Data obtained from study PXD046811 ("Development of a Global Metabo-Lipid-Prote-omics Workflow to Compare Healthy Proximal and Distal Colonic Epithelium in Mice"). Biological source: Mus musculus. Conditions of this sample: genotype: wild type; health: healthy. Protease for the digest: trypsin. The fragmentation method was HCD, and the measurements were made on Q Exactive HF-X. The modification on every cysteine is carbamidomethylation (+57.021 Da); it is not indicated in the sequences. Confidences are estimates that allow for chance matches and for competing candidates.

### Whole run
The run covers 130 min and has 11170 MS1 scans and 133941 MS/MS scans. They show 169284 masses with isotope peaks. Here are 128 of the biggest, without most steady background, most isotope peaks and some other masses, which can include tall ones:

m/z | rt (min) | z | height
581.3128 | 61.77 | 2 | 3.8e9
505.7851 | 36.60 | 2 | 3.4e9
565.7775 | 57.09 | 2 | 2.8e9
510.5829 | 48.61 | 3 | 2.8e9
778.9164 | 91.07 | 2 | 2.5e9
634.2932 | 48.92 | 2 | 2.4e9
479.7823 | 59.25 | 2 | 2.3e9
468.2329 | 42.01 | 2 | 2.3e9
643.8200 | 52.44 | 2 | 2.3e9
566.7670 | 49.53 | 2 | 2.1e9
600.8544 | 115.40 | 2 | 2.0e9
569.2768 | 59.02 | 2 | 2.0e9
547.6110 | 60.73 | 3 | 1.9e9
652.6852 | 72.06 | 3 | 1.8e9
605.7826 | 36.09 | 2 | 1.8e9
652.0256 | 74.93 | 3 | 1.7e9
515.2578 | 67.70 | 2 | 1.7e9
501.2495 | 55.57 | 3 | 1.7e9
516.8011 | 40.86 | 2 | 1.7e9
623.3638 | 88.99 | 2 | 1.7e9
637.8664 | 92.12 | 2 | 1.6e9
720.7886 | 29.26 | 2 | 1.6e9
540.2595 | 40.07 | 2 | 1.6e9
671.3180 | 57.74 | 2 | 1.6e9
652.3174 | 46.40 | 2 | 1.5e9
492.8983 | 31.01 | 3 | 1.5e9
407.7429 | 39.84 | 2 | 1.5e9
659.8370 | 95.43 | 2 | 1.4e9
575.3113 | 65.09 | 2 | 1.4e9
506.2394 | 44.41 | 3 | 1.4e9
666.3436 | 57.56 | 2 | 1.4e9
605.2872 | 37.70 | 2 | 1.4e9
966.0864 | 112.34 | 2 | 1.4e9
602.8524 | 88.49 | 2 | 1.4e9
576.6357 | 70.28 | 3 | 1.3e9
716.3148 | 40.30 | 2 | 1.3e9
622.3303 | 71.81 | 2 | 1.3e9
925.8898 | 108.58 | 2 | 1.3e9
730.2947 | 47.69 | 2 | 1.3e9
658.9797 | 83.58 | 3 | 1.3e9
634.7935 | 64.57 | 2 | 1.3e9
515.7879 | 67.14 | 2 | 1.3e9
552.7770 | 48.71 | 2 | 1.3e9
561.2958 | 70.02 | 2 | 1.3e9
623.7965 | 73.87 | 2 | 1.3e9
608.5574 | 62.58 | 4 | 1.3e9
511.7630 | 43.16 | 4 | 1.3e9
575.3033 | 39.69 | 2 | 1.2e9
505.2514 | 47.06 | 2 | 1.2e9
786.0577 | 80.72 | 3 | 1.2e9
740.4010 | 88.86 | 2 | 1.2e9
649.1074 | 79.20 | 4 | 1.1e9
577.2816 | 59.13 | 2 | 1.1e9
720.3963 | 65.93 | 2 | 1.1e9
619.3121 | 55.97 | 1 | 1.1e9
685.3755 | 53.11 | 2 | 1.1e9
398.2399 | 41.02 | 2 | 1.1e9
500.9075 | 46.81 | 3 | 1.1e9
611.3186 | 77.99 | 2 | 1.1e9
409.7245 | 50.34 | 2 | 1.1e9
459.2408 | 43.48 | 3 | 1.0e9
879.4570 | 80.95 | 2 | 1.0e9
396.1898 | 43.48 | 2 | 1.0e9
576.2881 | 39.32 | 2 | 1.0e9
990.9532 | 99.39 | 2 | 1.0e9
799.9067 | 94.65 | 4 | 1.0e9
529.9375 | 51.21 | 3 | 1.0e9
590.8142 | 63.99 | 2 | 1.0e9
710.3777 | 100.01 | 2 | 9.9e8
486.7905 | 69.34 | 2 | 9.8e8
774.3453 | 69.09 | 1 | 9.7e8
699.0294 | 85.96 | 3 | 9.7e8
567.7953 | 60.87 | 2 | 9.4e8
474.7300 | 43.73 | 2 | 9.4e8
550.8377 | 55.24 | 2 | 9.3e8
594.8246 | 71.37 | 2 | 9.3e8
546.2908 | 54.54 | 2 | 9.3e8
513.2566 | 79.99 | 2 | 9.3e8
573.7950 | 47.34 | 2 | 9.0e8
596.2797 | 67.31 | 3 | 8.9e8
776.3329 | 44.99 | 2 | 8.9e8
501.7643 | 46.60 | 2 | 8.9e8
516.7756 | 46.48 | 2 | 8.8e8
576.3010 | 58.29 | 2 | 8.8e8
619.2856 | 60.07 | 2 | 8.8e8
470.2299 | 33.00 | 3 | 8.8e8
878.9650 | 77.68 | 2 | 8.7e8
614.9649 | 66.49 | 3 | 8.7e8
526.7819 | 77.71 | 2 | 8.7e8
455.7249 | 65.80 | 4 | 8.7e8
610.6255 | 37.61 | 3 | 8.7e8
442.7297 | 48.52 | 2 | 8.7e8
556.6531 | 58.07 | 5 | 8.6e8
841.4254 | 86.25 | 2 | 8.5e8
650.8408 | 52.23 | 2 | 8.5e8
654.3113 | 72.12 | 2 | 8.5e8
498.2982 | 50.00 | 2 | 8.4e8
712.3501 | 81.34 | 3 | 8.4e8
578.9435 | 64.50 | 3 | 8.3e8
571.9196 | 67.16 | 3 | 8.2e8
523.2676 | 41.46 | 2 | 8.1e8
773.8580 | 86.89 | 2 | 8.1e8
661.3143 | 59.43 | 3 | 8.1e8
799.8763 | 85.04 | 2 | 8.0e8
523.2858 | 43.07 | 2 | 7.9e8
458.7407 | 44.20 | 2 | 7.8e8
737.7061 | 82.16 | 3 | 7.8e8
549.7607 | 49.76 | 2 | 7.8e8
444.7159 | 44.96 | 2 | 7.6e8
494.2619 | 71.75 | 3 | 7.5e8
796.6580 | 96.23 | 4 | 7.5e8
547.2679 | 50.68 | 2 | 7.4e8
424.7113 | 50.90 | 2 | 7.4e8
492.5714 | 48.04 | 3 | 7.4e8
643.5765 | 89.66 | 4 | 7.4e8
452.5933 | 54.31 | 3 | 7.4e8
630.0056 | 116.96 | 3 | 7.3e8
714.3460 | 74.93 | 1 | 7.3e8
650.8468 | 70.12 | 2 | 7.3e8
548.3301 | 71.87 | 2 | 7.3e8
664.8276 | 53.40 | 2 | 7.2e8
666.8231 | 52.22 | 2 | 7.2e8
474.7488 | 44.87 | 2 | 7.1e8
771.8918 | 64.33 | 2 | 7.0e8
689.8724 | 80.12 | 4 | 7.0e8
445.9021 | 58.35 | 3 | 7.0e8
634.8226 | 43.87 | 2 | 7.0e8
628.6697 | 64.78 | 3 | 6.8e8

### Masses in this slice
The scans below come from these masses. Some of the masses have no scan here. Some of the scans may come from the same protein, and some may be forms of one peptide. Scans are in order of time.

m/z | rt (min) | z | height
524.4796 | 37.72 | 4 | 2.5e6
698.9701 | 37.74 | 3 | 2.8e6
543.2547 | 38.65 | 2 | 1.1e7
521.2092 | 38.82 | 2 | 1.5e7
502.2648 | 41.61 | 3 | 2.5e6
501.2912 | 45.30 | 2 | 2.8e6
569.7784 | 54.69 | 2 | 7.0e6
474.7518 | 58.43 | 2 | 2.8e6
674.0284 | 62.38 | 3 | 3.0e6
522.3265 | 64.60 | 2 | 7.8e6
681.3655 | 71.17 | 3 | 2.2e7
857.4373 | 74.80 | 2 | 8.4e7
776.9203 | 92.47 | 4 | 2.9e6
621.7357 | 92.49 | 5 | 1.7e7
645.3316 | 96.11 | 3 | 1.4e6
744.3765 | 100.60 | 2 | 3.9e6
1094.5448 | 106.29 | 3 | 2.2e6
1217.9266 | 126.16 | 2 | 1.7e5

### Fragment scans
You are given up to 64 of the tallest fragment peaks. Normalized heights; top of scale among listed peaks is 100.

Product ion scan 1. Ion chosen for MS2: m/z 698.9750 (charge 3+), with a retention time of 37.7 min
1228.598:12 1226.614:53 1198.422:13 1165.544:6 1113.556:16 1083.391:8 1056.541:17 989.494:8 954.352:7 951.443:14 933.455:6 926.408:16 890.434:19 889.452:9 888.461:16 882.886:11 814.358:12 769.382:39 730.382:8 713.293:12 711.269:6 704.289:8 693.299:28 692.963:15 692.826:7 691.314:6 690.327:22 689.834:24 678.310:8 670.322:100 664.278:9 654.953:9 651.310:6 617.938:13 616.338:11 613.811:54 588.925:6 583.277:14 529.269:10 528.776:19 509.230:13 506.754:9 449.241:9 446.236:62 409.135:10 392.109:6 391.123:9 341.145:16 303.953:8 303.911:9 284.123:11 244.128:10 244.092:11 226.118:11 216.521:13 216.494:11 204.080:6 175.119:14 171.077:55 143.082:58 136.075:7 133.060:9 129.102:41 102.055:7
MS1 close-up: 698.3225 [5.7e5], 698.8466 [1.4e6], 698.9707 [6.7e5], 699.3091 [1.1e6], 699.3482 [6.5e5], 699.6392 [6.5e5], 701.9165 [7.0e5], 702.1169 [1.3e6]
Peak identities: 175.119 = y(1) +R, 583.277 = y(5), 670.322 = y(6) +S, 769.382 = y(7) +V, 449.241 = y(8)++ +K, 506.754 = y(9)++ +D, 692.826 = y(12)++ +NEE, 814.358 = y(14)++ +NE, 882.886 = y(15)++ +H, 588.925 = y(15)+++, 926.408 = y(16)++ +S, 617.938 = y(16)+++, 244.092 = b(2) +DQ, 711.269 = b(6), 954.352 = b(8) +NE, 1083.391 = b(9) +E, 1198.422 = b(10) +D, 713.293 = b(12)++ +KV, 704.289 = b(12)-H2O++, 692.963 = prec-H2O+++, 693.299 = prec-NH3+++, 102.055 = immonium E
Best hit: DQSHNENEEDKVSSSSFR
Confidence in the match: 90%
Competing matches: none close
Protein: Bifunctional coenzyme A synthase (Coasy, Q9DBL7)

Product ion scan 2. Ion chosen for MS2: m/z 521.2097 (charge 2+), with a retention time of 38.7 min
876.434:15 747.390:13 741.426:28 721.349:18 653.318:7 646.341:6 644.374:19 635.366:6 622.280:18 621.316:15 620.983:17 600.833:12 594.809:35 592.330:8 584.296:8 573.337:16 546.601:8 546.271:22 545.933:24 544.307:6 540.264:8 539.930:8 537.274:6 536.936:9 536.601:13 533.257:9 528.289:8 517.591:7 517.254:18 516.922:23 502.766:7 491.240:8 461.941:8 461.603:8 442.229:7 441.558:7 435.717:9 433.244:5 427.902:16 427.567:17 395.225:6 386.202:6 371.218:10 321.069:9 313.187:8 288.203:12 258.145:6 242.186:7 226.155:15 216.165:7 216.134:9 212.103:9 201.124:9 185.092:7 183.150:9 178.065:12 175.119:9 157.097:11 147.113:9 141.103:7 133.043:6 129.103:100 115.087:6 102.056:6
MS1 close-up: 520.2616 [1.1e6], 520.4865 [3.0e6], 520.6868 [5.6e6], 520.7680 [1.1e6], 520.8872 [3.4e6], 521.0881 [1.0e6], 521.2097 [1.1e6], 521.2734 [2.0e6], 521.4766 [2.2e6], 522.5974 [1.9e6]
Peak identities: 175.119 = y(1) +R, 491.240 = y(4) +MQG, 622.280 = y(5) +M, 721.349 = y(6) +V, 321.069 = b(2) +CC, 133.043 = a(1)
Best hit: CCVMMQGR
Confidence in the match: 90%
Competing matches: none close
Protein: Purine nucleoside phosphorylase (Pnp, P23492)

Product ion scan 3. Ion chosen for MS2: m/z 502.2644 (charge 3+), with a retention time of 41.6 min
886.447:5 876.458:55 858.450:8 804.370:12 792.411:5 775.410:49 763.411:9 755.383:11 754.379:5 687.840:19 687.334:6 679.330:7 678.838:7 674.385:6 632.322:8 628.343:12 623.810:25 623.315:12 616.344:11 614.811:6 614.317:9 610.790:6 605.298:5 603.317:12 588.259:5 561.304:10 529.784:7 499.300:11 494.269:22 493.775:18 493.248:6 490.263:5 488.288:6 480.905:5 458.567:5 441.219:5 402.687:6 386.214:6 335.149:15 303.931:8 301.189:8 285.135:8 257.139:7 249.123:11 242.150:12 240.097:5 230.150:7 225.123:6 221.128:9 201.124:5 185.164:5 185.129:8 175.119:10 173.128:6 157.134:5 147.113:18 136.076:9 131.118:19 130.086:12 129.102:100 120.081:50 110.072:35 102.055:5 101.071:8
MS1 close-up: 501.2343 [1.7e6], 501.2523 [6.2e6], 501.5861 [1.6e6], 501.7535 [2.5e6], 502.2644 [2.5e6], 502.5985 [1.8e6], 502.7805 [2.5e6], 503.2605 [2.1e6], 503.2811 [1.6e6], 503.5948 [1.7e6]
Peak identities: 147.113 = y(1) +K, 488.288 = y(4) +NNL, 616.344 = y(5) +Q, 763.411 = y(6) +F, 632.322 = y(10)++, 242.150 = b(2) +LQ, 129.102 = y(1)-H2O, 130.086 = y(1)-NH3, 623.315 = y(10)-H2O++, 623.810 = y(10)-NH3++, 687.840 = y(11)-NH3++, 225.123 = b(2)-NH3, 101.071 = immonium Q, 102.055 = immonium E, 120.081 = immonium F
Best hit: LQQEDKFQNNLK
Confidence in the match: 90%
Competing matches: none close
Protein: Nucleotide exchange factor SIL1 (Sil1, Q9EPK6)
Further peaks fit a co-eluting peptide: KTFEINPR/2 at m/z 502.78, with 175.119 = y(1), 230.150 = b(2), 386.214 = y(3), 499.300 = y(4), 628.343 = y(5), 775.410 = y(6), 876.458 = y(7)

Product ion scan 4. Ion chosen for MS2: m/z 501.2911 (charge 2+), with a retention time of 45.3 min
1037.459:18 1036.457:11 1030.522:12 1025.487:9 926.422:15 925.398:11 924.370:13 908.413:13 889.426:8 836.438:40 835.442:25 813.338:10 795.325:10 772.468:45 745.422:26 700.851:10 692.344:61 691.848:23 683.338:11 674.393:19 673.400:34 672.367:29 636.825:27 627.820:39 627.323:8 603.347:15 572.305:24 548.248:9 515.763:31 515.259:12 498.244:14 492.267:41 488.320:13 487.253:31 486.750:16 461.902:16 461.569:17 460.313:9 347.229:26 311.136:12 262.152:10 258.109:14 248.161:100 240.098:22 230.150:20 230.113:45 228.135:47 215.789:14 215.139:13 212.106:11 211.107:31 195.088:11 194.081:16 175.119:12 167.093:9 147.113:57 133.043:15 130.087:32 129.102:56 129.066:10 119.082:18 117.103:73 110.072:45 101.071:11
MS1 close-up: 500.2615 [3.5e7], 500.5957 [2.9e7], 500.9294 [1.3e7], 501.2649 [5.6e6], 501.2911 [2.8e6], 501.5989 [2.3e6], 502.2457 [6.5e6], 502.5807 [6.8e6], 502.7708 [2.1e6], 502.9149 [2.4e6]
Peak identities: 175.119 = y(1) +R, 673.400 = y(6), 772.468 = y(7) +V, 230.113 = b(2) +TQ, 487.253 = b(5) +VSA, 212.106 = b(2)-H2O, 101.071 = immonium Q
Best hit: TQVSAIVQR
Confidence in the match: 90%
Competing matches: none close
Protein: Tripartite motif-containing protein 16 (Trim16, Q99PP9)

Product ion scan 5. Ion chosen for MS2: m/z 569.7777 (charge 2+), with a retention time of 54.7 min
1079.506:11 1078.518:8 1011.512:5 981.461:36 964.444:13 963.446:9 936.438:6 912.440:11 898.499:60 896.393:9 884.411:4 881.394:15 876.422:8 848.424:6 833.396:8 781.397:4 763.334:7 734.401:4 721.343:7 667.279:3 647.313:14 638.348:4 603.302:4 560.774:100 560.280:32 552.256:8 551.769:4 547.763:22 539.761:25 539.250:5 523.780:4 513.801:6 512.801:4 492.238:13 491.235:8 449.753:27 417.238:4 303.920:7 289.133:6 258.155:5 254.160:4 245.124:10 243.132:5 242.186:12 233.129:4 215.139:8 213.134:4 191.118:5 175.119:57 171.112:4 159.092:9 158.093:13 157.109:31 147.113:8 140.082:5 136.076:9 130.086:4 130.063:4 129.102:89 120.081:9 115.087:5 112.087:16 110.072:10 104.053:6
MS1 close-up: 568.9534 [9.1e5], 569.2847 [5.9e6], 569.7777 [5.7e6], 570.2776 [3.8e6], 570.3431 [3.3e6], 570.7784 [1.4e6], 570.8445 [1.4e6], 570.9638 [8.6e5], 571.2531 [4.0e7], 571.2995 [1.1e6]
Peak identities: 175.119 = y(1) +R, 492.238 = y(3) +WM, 881.394 = y(6) +PYE, 258.155 = b(2) +RT, 647.313 = b(5) +PYE, 833.396 = b(6) +W, 964.444 = b(7) +M, 157.109 = y(1)-H2O, 158.093 = y(1)-NH3, 289.133 = y(2)-NH3, 936.438 = a(7), 560.774 = prec-H2O++, 104.053 = immonium M, 112.087 = immonium R-NH3, 136.076 = immonium Y, 159.092 = immonium W
Best hit: RTPYEWMR
Confidence in the match: 98%
Competing matches: none close
Protein: Homeobox protein CDX-1 (Cdx1, P18111)

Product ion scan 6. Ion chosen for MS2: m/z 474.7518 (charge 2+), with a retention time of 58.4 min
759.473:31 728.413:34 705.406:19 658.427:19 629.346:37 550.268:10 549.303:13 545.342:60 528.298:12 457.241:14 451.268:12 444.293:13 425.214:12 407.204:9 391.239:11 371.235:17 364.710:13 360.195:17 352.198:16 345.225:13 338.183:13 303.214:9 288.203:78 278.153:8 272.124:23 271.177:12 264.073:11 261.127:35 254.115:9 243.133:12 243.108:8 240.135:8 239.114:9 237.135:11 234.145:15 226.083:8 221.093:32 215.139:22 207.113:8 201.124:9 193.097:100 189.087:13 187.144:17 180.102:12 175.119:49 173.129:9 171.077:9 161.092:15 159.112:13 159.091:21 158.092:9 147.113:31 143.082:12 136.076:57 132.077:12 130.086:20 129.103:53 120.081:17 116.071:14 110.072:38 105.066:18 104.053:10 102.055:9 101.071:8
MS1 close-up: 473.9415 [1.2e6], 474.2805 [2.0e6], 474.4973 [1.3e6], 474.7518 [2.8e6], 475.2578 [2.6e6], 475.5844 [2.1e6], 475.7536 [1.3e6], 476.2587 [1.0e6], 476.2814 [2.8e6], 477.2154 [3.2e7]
Peak identities: -
Best hit: no confident match
Part of the spectrum fits: STTITVGLR/2 at m/z 474.28, with 175.119 = y(1), 189.087 = b(2), 288.203 = y(2), 345.225 = y(3), 444.293 = y(4), 545.342 = y(5), 658.427 = y(6), 759.473 = y(7)

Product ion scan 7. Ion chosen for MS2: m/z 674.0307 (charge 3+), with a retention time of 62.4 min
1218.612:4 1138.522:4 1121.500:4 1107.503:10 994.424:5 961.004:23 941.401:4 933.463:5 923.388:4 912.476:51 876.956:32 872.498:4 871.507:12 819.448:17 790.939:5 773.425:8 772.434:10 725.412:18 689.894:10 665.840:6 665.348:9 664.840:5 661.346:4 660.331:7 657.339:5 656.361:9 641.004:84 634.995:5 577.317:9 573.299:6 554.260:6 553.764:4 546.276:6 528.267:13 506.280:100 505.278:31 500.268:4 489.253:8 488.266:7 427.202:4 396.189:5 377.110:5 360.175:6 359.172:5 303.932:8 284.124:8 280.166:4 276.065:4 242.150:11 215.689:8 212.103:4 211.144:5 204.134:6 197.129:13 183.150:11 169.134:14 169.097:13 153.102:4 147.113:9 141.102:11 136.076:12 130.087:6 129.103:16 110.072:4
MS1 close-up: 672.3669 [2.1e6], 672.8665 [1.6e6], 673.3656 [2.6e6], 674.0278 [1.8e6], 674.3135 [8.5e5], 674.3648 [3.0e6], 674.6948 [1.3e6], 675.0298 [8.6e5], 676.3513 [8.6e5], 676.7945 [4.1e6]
Peak identities: 147.113 = y(1) +K, 204.134 = y(2) +G, 573.299 = y(7), 660.331 = y(8) +S, 689.894 = y(15)++, 725.412 = y(16)++ +A, 790.939 = y(17)++ +M, 819.448 = y(18)++ +G, 876.956 = y(19)++ +D, 912.476 = y(20)++ +A, 961.004 = y(21)++ +P, 641.004 = y(21)+++, 197.129 = b(2) +VP, 129.103 = y(1)-H2O, 130.087 = y(1)-NH3, 169.134 = a(2), 284.124 = PAD internal
Best hit: VPADGMAGPRPVVLSGPSGAGK
Confidence in the match: 90%
Competing matches: none close
Protein: Isoform 2 of Guanylate kinase (Guk1, Q64520-2)

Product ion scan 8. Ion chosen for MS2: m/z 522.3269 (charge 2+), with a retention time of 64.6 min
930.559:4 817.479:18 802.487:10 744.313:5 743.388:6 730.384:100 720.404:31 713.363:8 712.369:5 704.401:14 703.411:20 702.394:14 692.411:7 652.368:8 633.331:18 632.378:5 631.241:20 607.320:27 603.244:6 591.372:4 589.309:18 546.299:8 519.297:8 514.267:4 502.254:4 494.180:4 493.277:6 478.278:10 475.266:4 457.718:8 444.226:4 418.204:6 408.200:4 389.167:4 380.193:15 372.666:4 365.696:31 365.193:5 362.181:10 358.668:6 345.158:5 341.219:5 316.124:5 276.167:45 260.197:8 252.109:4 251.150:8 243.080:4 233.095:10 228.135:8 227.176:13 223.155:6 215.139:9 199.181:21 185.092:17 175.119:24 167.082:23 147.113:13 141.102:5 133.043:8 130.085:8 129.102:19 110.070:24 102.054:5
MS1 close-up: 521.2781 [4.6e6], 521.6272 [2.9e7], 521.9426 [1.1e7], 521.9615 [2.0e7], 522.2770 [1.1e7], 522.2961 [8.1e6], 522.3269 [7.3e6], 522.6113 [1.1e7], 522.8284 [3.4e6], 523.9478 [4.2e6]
Peak identities: 147.113 = y(1) +K, 704.401 = y(6), 817.479 = y(7) +L, 930.559 = y(8) +L, 227.176 = b(2) +IL, 129.102 = y(1)-H2O, 130.085 = y(1)-NH3, 199.181 = a(2)
Best hit: ILLTNIQTK
Confidence in the match: 75%
Competing matches: none close
Protein: Bifunctional coenzyme A synthase (Coasy, Q9DBL7), if the peptide is right

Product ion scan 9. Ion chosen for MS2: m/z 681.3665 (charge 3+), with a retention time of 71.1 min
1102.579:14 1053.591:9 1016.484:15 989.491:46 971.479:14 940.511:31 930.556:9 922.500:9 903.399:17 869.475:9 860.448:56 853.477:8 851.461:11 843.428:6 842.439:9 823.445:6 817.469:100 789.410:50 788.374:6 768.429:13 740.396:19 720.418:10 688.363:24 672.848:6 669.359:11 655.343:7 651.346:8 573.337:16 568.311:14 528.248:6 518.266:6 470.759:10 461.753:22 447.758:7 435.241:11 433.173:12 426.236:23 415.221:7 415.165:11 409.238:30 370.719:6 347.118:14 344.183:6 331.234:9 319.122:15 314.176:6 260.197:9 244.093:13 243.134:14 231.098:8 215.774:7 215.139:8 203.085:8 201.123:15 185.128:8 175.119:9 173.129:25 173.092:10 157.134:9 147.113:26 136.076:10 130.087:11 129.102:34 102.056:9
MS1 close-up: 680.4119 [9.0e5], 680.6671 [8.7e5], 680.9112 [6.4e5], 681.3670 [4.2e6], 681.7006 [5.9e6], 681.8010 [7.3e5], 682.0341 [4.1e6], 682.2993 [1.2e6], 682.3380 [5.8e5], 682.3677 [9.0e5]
Peak identities: 147.113 = y(1) +K, 260.197 = y(2) +I, 331.234 = y(3) +A, 573.337 = y(5) +NQ, 688.363 = y(6) +D, 789.410 = y(7) +T, 860.448 = y(8) +A, 989.491 = y(9) +E, 1102.579 = y(10) +L, 201.123 = b(2) +TV, 655.343 = b(7), 768.429 = b(8) +L, 869.475 = b(9) +T, 435.241 = b(9)++, 940.511 = b(10) +A, 470.759 = b(10)++, 1053.591 = b(11) +L, 129.102 = y(1)-H2O, 130.087 = y(1)-NH3, 842.439 = y(8)-H2O, 843.428 = y(8)-NH3, 971.479 = y(9)-H2O, 851.461 = b(9)-H2O, 426.236 = b(9)-H2O++, 922.500 = b(10)-H2O, 461.753 = b(10)-H2O++, 173.129 = a(2), 157.134 = AL-CO internal, 173.092 = TA internal, 185.128 = AL internal, 215.139 = LT internal, 243.134 = LE internal, 415.221 = TALE internal, 102.056 = immonium E
Best hit: TVKGPDGLTALEATDNQAIK
Confidence in the match: 99%
Competing matches: none close
Protein: Myotrophin (Mtpn, P62774)

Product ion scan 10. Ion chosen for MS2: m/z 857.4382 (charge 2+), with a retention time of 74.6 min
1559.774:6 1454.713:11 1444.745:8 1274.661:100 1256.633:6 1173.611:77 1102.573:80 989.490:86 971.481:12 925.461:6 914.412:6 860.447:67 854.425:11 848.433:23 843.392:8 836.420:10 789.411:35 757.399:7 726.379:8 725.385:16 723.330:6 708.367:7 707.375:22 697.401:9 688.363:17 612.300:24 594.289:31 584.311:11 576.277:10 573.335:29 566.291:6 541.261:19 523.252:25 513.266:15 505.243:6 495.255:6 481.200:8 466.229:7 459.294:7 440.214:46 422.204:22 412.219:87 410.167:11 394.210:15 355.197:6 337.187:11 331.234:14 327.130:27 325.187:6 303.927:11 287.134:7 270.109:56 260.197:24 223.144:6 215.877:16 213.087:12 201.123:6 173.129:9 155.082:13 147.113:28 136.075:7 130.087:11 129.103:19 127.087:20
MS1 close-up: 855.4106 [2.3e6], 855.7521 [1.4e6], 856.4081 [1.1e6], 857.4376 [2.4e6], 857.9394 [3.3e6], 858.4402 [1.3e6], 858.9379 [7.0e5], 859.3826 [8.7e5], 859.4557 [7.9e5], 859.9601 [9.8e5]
Compared with scan 9, this peptide measures about 328.22 Da lighter. Recurring here: that scan's y(2), y(3), y(5), y(6), y(7), y(8), y(9) and y(10). Moved by the same mass: that scan's b(7) to 327.130 (b(4) here), b(8) to 440.214 (b(5) here), b(9) to 541.261 (b(6) here), b(10) to 612.300 (b(7) here), b(11) to 725.385 (b(8) here).
Peak identities: 147.113 = y(1) +K, 260.197 = y(2) +I, 331.234 = y(3) +A, 459.294 = y(4) +Q, 573.335 = y(5) +N, 688.363 = y(6) +D, 789.411 = y(7) +T, 860.447 = y(8) +A, 989.490 = y(9) +E, 1102.573 = y(10) +L, 1173.611 = y(11) +A, 1274.661 = y(12) +T, 155.082 = b(2) +GP, 270.109 = b(3) +D, 327.130 = b(4) +G, 440.214 = b(5) +L, 541.261 = b(6) +T, 612.300 = b(7) +A, 725.385 = b(8) +L, 854.425 = b(9) +E, 925.461 = b(10) +A, 129.103 = y(1)-H2O, 130.087 = y(1)-NH3, 971.481 = y(9)-H2O, 422.204 = b(5)-H2O, 523.252 = b(6)-H2O, 594.289 = b(7)-H2O, 707.375 = b(8)-H2O, 836.420 = b(9)-H2O, 127.087 = a(2), 412.219 = a(5), 513.266 = a(6), 848.433 = prec-H2O++, 213.087 = PD internal
Best hit: GPDGLTALEATDNQAIK
Confidence in the match: 99%
Competing matches: none close
Protein: Myotrophin (Mtpn, P62774)

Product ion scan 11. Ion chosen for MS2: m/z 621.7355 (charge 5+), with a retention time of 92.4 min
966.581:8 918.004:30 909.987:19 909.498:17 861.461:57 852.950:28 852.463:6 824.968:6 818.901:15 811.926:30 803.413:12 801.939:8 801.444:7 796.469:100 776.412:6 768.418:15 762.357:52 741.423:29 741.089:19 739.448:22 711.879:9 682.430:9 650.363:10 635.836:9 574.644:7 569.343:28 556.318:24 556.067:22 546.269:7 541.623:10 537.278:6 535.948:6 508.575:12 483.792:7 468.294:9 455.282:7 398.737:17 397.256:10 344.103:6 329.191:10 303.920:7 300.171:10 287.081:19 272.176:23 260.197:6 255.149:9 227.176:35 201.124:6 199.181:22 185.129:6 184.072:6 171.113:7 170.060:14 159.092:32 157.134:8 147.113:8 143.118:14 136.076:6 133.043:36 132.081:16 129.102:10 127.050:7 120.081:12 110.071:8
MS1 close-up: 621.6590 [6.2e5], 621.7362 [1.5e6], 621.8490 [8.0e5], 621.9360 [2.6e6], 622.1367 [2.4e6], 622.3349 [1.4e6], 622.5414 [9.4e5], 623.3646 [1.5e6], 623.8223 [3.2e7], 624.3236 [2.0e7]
Peak identities: 147.113 = y(1) +K, 260.197 = y(2) +L, 397.256 = y(3) +H, 468.294 = y(4) +A, 569.343 = y(5) +T, 682.430 = y(6) +L, 739.448 = y(7) +G, 796.469 = y(8) +G, 398.737 = y(8)++, 455.282 = y(9)++ +L, 966.581 = y(10) +G, 483.792 = y(10)++, 635.836 = y(13)++ +CGS, 300.171 = b(2) +WL, 776.412 = b(12)++, 811.926 = b(13)++ +A, 541.623 = b(13)+++, 861.461 = b(14)++ +V, 574.644 = b(14)+++, 918.004 = b(15)++ +I, 129.102 = y(1)-H2O, 768.418 = y(16)-H2O++, 803.413 = b(13)-NH3++, 852.463 = b(14)-H2O++, 852.950 = b(14)-NH3++, 909.498 = b(15)-NH3++, 272.176 = a(2), 143.118 = VA-CO internal, 171.113 = VA internal, 199.181 = LL-CO internal, 227.176 = LL internal, 546.269 = EYRP internal, 110.071 = immonium H, 133.043 = immonium C(cam), 136.076 = immonium Y, 159.092 = immonium W
Best hit: WLLQHTEYRPQVAVICGSGLGGLTAHLK
Confidence in the match: 99%
Competing matches: none close
Protein: Purine nucleoside phosphorylase (Pnp, P23492)

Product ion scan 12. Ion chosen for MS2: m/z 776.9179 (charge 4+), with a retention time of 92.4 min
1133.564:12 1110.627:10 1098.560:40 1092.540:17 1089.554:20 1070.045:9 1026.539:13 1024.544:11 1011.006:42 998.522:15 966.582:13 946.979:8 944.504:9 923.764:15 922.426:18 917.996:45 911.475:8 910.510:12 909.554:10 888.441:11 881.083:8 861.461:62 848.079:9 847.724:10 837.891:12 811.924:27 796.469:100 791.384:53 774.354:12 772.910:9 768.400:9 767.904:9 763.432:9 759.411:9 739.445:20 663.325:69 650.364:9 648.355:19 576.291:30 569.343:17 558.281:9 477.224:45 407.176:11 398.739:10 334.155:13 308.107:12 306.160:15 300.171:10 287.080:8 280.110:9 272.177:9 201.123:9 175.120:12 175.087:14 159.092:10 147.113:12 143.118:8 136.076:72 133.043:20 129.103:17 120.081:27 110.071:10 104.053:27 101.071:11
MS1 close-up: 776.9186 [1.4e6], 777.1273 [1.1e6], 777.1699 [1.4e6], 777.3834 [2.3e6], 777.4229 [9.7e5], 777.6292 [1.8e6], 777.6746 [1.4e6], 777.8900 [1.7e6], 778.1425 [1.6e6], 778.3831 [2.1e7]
Same neutral mass as scan 11, in a different charge state and at about the same time. Shared peaks include scan 11's b(14)++, b(15)++, y(1), y(5), y(7), y(8), y(8)++ and y(10).
Peak identities: 147.113 = y(1) +K, 569.343 = y(5), 739.445 = y(7) +GL, 796.469 = y(8) +G, 398.739 = y(8)++, 909.554 = y(9) +L, 966.582 = y(10) +G, 1110.627 = y(12) +GS, 300.171 = b(2) +WL, 811.924 = b(13)++, 861.461 = b(14)++ +V, 917.996 = b(15)++ +I, 1026.539 = b(17)++ +CG, 1070.045 = b(18)++ +S, 1098.560 = b(19)++ +G, 129.103 = y(1)-H2O, 767.904 = b(12)-NH3++, 1089.554 = b(19)-H2O++, 272.177 = a(2), 101.071 = immonium Q, 110.071 = immonium H, 133.043 = immonium C(cam), 136.076 = immonium Y, 159.092 = immonium W, 768.400 = b(12)-NH3++ isotope
Best hit: WLLQHTEYRPQVAVICGSGLGGLTAHLK
Confidence in the match: 90%
Competing matches: none close
Protein: Purine nucleoside phosphorylase (Pnp, P23492)
Further peaks fit a co-eluting peptide: CFVKLPEGTTPEKYLGAEYMQSVGNMR/4 at m/z 777.13, with 175.120 = y(1), 306.160 = y(2), 308.107 = b(2), 407.176 = b(3), 477.224 = y(4), 576.291 = y(5), 648.355 = b(5), 663.325 = y(6), 791.384 = y(7), 922.426 = y(8), 1133.564 = b(10)

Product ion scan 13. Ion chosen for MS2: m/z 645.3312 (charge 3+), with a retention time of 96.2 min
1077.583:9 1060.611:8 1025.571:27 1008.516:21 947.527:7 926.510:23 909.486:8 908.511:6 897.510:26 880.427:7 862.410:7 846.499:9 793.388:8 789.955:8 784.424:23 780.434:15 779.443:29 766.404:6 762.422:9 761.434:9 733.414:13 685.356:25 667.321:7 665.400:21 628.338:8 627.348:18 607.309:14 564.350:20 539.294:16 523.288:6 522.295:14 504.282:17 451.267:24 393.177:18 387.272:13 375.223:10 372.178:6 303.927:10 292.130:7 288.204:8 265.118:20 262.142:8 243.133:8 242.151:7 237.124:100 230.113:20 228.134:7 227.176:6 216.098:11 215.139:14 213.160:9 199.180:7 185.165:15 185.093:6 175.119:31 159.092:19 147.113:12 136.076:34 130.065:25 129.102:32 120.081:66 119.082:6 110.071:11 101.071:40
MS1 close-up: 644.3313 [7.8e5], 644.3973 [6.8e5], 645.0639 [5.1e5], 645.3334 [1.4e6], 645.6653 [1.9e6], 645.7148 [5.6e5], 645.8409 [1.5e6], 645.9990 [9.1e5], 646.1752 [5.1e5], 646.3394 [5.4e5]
Peak identities: 175.119 = y(1) +R, 288.204 = y(2) +L, 451.267 = y(3) +Y, 564.350 = y(4) +L, 665.400 = y(5) +T, 779.443 = y(6) +N, 926.510 = y(7) +F, 607.309 = b(5), 793.388 = b(6) +W, 880.427 = b(7) +S, 761.434 = y(6)-H2O, 762.422 = y(6)-NH3, 909.486 = y(7)-NH3, 862.410 = b(7)-H2O, 101.071 = immonium Q, 120.081 = immonium F, 136.076 = immonium Y, 159.092 = immonium W
Best hit: KLSYDWSQFNTLYLR
Confidence in the match: 99%
Competing matches: none close
Protein: Complex I intermediate-associated protein 30, mitochondrial (Ndufaf1, Q9CWX2)
Further peaks fit a co-eluting peptide: TYQLVYFLDK/2 at m/z 645.34, with 147.113 = y(1), 262.142 = y(2), 265.118 = b(2), 375.223 = y(3), 393.177 = b(3), 522.295 = y(4), 685.356 = y(5), 784.424 = y(6), 897.510 = y(7), 1025.571 = y(8)

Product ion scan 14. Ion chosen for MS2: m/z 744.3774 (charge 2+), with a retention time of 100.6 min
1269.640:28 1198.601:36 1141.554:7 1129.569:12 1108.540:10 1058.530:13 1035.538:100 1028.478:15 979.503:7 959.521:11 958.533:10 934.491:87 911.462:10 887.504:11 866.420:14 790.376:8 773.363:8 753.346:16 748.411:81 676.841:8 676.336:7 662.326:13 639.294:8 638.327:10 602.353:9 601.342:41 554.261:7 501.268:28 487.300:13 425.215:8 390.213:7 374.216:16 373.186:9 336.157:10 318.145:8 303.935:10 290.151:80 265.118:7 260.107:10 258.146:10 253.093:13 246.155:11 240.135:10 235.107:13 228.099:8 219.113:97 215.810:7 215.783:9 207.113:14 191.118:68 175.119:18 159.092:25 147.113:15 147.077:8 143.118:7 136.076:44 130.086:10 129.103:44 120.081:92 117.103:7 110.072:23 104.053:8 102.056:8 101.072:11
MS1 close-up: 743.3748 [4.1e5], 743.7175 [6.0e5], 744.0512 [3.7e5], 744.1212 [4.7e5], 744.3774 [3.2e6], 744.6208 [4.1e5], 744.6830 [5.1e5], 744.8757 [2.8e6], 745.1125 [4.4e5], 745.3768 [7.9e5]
Peak identities: 175.119 = y(1) +R, 246.155 = y(2) +A, 374.216 = y(3) +Q, 487.300 = y(4) +L, 601.342 = y(5) +N, 748.411 = y(6) +F, 934.491 = y(7) +W, 1035.538 = y(8) +T, 1198.601 = y(9) +Y, 1269.640 = y(10) +A, 219.113 = b(2) +AF, 290.151 = b(3) +A, 554.261 = b(5) +YT, 191.118 = a(2), 207.113 = AY-CO internal, 235.107 = AY internal, 265.118 = YT internal, 318.145 = AYT-H2O internal, 336.157 = AYT internal, 101.072 = immonium Q, 120.081 = immonium F, 136.076 = immonium Y, 159.092 = immonium W
Best hit: AFAYTWFNLQAR
Confidence in the match: 99%
Competing matches: none close
Protein: Nuclear factor 1 A-type (Nfia, Q02780) (or a close relative)
Further peaks fit a co-eluting peptide: VCEHLNLLEKDYFGLLFQDHPEQK/4 at m/z 743.87, with 147.113 = y(1), 260.107 = b(2), 501.268 = y(4), 638.327 = y(5), 639.294 = b(5), 866.420 = b(7), 979.503 = b(8), 1028.478 = y(8)

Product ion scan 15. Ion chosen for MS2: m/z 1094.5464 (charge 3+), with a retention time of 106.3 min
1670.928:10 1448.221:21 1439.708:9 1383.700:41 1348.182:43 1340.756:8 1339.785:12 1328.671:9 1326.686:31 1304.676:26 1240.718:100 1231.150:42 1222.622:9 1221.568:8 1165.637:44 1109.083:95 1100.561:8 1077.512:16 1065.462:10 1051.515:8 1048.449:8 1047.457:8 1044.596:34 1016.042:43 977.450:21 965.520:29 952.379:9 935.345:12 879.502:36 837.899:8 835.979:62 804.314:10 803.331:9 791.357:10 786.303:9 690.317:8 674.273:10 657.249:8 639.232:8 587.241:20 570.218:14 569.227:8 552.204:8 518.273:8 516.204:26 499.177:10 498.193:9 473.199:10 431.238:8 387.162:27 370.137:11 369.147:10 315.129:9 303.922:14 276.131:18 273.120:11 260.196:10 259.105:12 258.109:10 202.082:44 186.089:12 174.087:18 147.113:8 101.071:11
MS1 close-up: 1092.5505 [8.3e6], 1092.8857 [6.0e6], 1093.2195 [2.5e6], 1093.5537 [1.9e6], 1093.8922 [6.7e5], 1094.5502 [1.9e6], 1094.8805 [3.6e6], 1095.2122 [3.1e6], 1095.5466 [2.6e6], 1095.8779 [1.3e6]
Peak identities: 147.113 = y(1) +K, 260.196 = y(2) +I, 1044.596 = y(10), 1240.718 = y(12) +PV, 1339.785 = y(13) +V, 1670.928 = y(16) +PPH, 835.979 = y(16)++, 879.502 = y(17)++ +S, 965.520 = y(19)++ +GD, 1016.042 = y(20)++ +T, 1109.083 = y(21)++ +W, 1165.637 = y(22)++ +I, 1231.150 = y(23)++ +M, 1304.676 = y(24)++ +F, 1348.182 = y(25)++ +S, 1383.700 = y(26)++ +A, 1448.221 = y(27)++ +E, 202.082 = b(2) +NS, 259.105 = b(3) +G, 387.162 = b(4) +Q, 516.204 = b(5) +E, 587.241 = b(6) +A, 674.273 = b(7) +S, 952.379 = b(9) +FM, 1065.462 = b(10) +I, 1100.561 = y(21)-NH3++, 1222.622 = y(23)-NH3++, 1439.708 = y(27)-NH3++, 369.147 = b(4)-H2O, 370.137 = b(4)-NH3, 498.193 = b(5)-H2O, 499.177 = b(5)-NH3, 569.227 = b(6)-H2O, 570.218 = b(6)-NH3, 657.249 = b(7)-NH3, 803.331 = b(8)-H2O, 804.314 = b(8)-NH3, 935.345 = b(9)-NH3, 1047.457 = b(10)-H2O, 1048.449 = b(10)-NH3, 174.087 = a(2), 186.089 = GQ internal, 258.109 = QE internal, 273.120 = SGQ internal, 315.129 = GQE internal, 431.238 = PPHV internal, 101.071 = immonium Q
Best hit: NSGQEASFMIWTGDSPPHVPVPELSTGTVIK
Confidence in the match: 99%
Competing matches: none close
Protein: Cyclic GMP-AMP phosphodiesterase SMPDL3A (Smpdl3a, P70158)

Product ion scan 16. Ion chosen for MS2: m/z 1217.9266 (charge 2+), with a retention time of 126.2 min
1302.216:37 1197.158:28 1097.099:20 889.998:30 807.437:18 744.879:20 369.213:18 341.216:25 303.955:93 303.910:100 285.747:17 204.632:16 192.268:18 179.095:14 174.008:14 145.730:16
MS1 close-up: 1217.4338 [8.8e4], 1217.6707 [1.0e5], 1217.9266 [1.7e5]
Peak identities: -
Best hit: unidentified

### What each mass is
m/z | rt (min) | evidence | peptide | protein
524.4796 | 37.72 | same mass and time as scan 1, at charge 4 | DQSHNENEEDKVSSSSFR | Coasy
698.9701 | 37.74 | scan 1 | DQSHNENEEDKVSSSSFR | Coasy
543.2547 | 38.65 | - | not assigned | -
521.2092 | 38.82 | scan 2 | CCVMMQGR | Pnp
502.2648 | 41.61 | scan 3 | LQQEDKFQNNLK | Sil1
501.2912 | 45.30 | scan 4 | TQVSAIVQR | Trim16
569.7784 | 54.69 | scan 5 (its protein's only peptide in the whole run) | RTPYEWMR | Cdx1 (rests on one peptide)
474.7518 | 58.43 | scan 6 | not assigned | -
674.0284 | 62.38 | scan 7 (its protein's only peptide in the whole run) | VPADGMAGPRPVVLSGPSGAGK | Guk1 (rests on one peptide)
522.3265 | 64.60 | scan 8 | ILLTNIQTK (uncertain) | Coasy, if the peptide is right
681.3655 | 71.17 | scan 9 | TVKGPDGLTALEATDNQAIK | Mtpn
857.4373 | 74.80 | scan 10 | GPDGLTALEATDNQAIK | Mtpn
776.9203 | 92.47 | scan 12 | WLLQHTEYRPQVAVICGSGLGGLTAHLK | Pnp
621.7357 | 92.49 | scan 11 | WLLQHTEYRPQVAVICGSGLGGLTAHLK | Pnp
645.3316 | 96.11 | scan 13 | KLSYDWSQFNTLYLR | Ndufaf1
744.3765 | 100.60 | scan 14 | AFAYTWFNLQAR | Nfia (or a close relative)
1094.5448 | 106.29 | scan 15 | NSGQEASFMIWTGDSPPHVPVPELSTGTVIK | Smpdl3a
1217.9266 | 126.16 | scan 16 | not assigned | -

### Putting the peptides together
- Scans 2, 11 and 12: 2 peptides of Purine nucleoside phosphorylase (Pnp, P23492). These scans cover residues 16-43 and 77-84 of its 289 residues.
- Scans 9 and 10: 2 peptides of Myotrophin (Mtpn, P62774). These scans cover residues 95-114 of its 118 residues.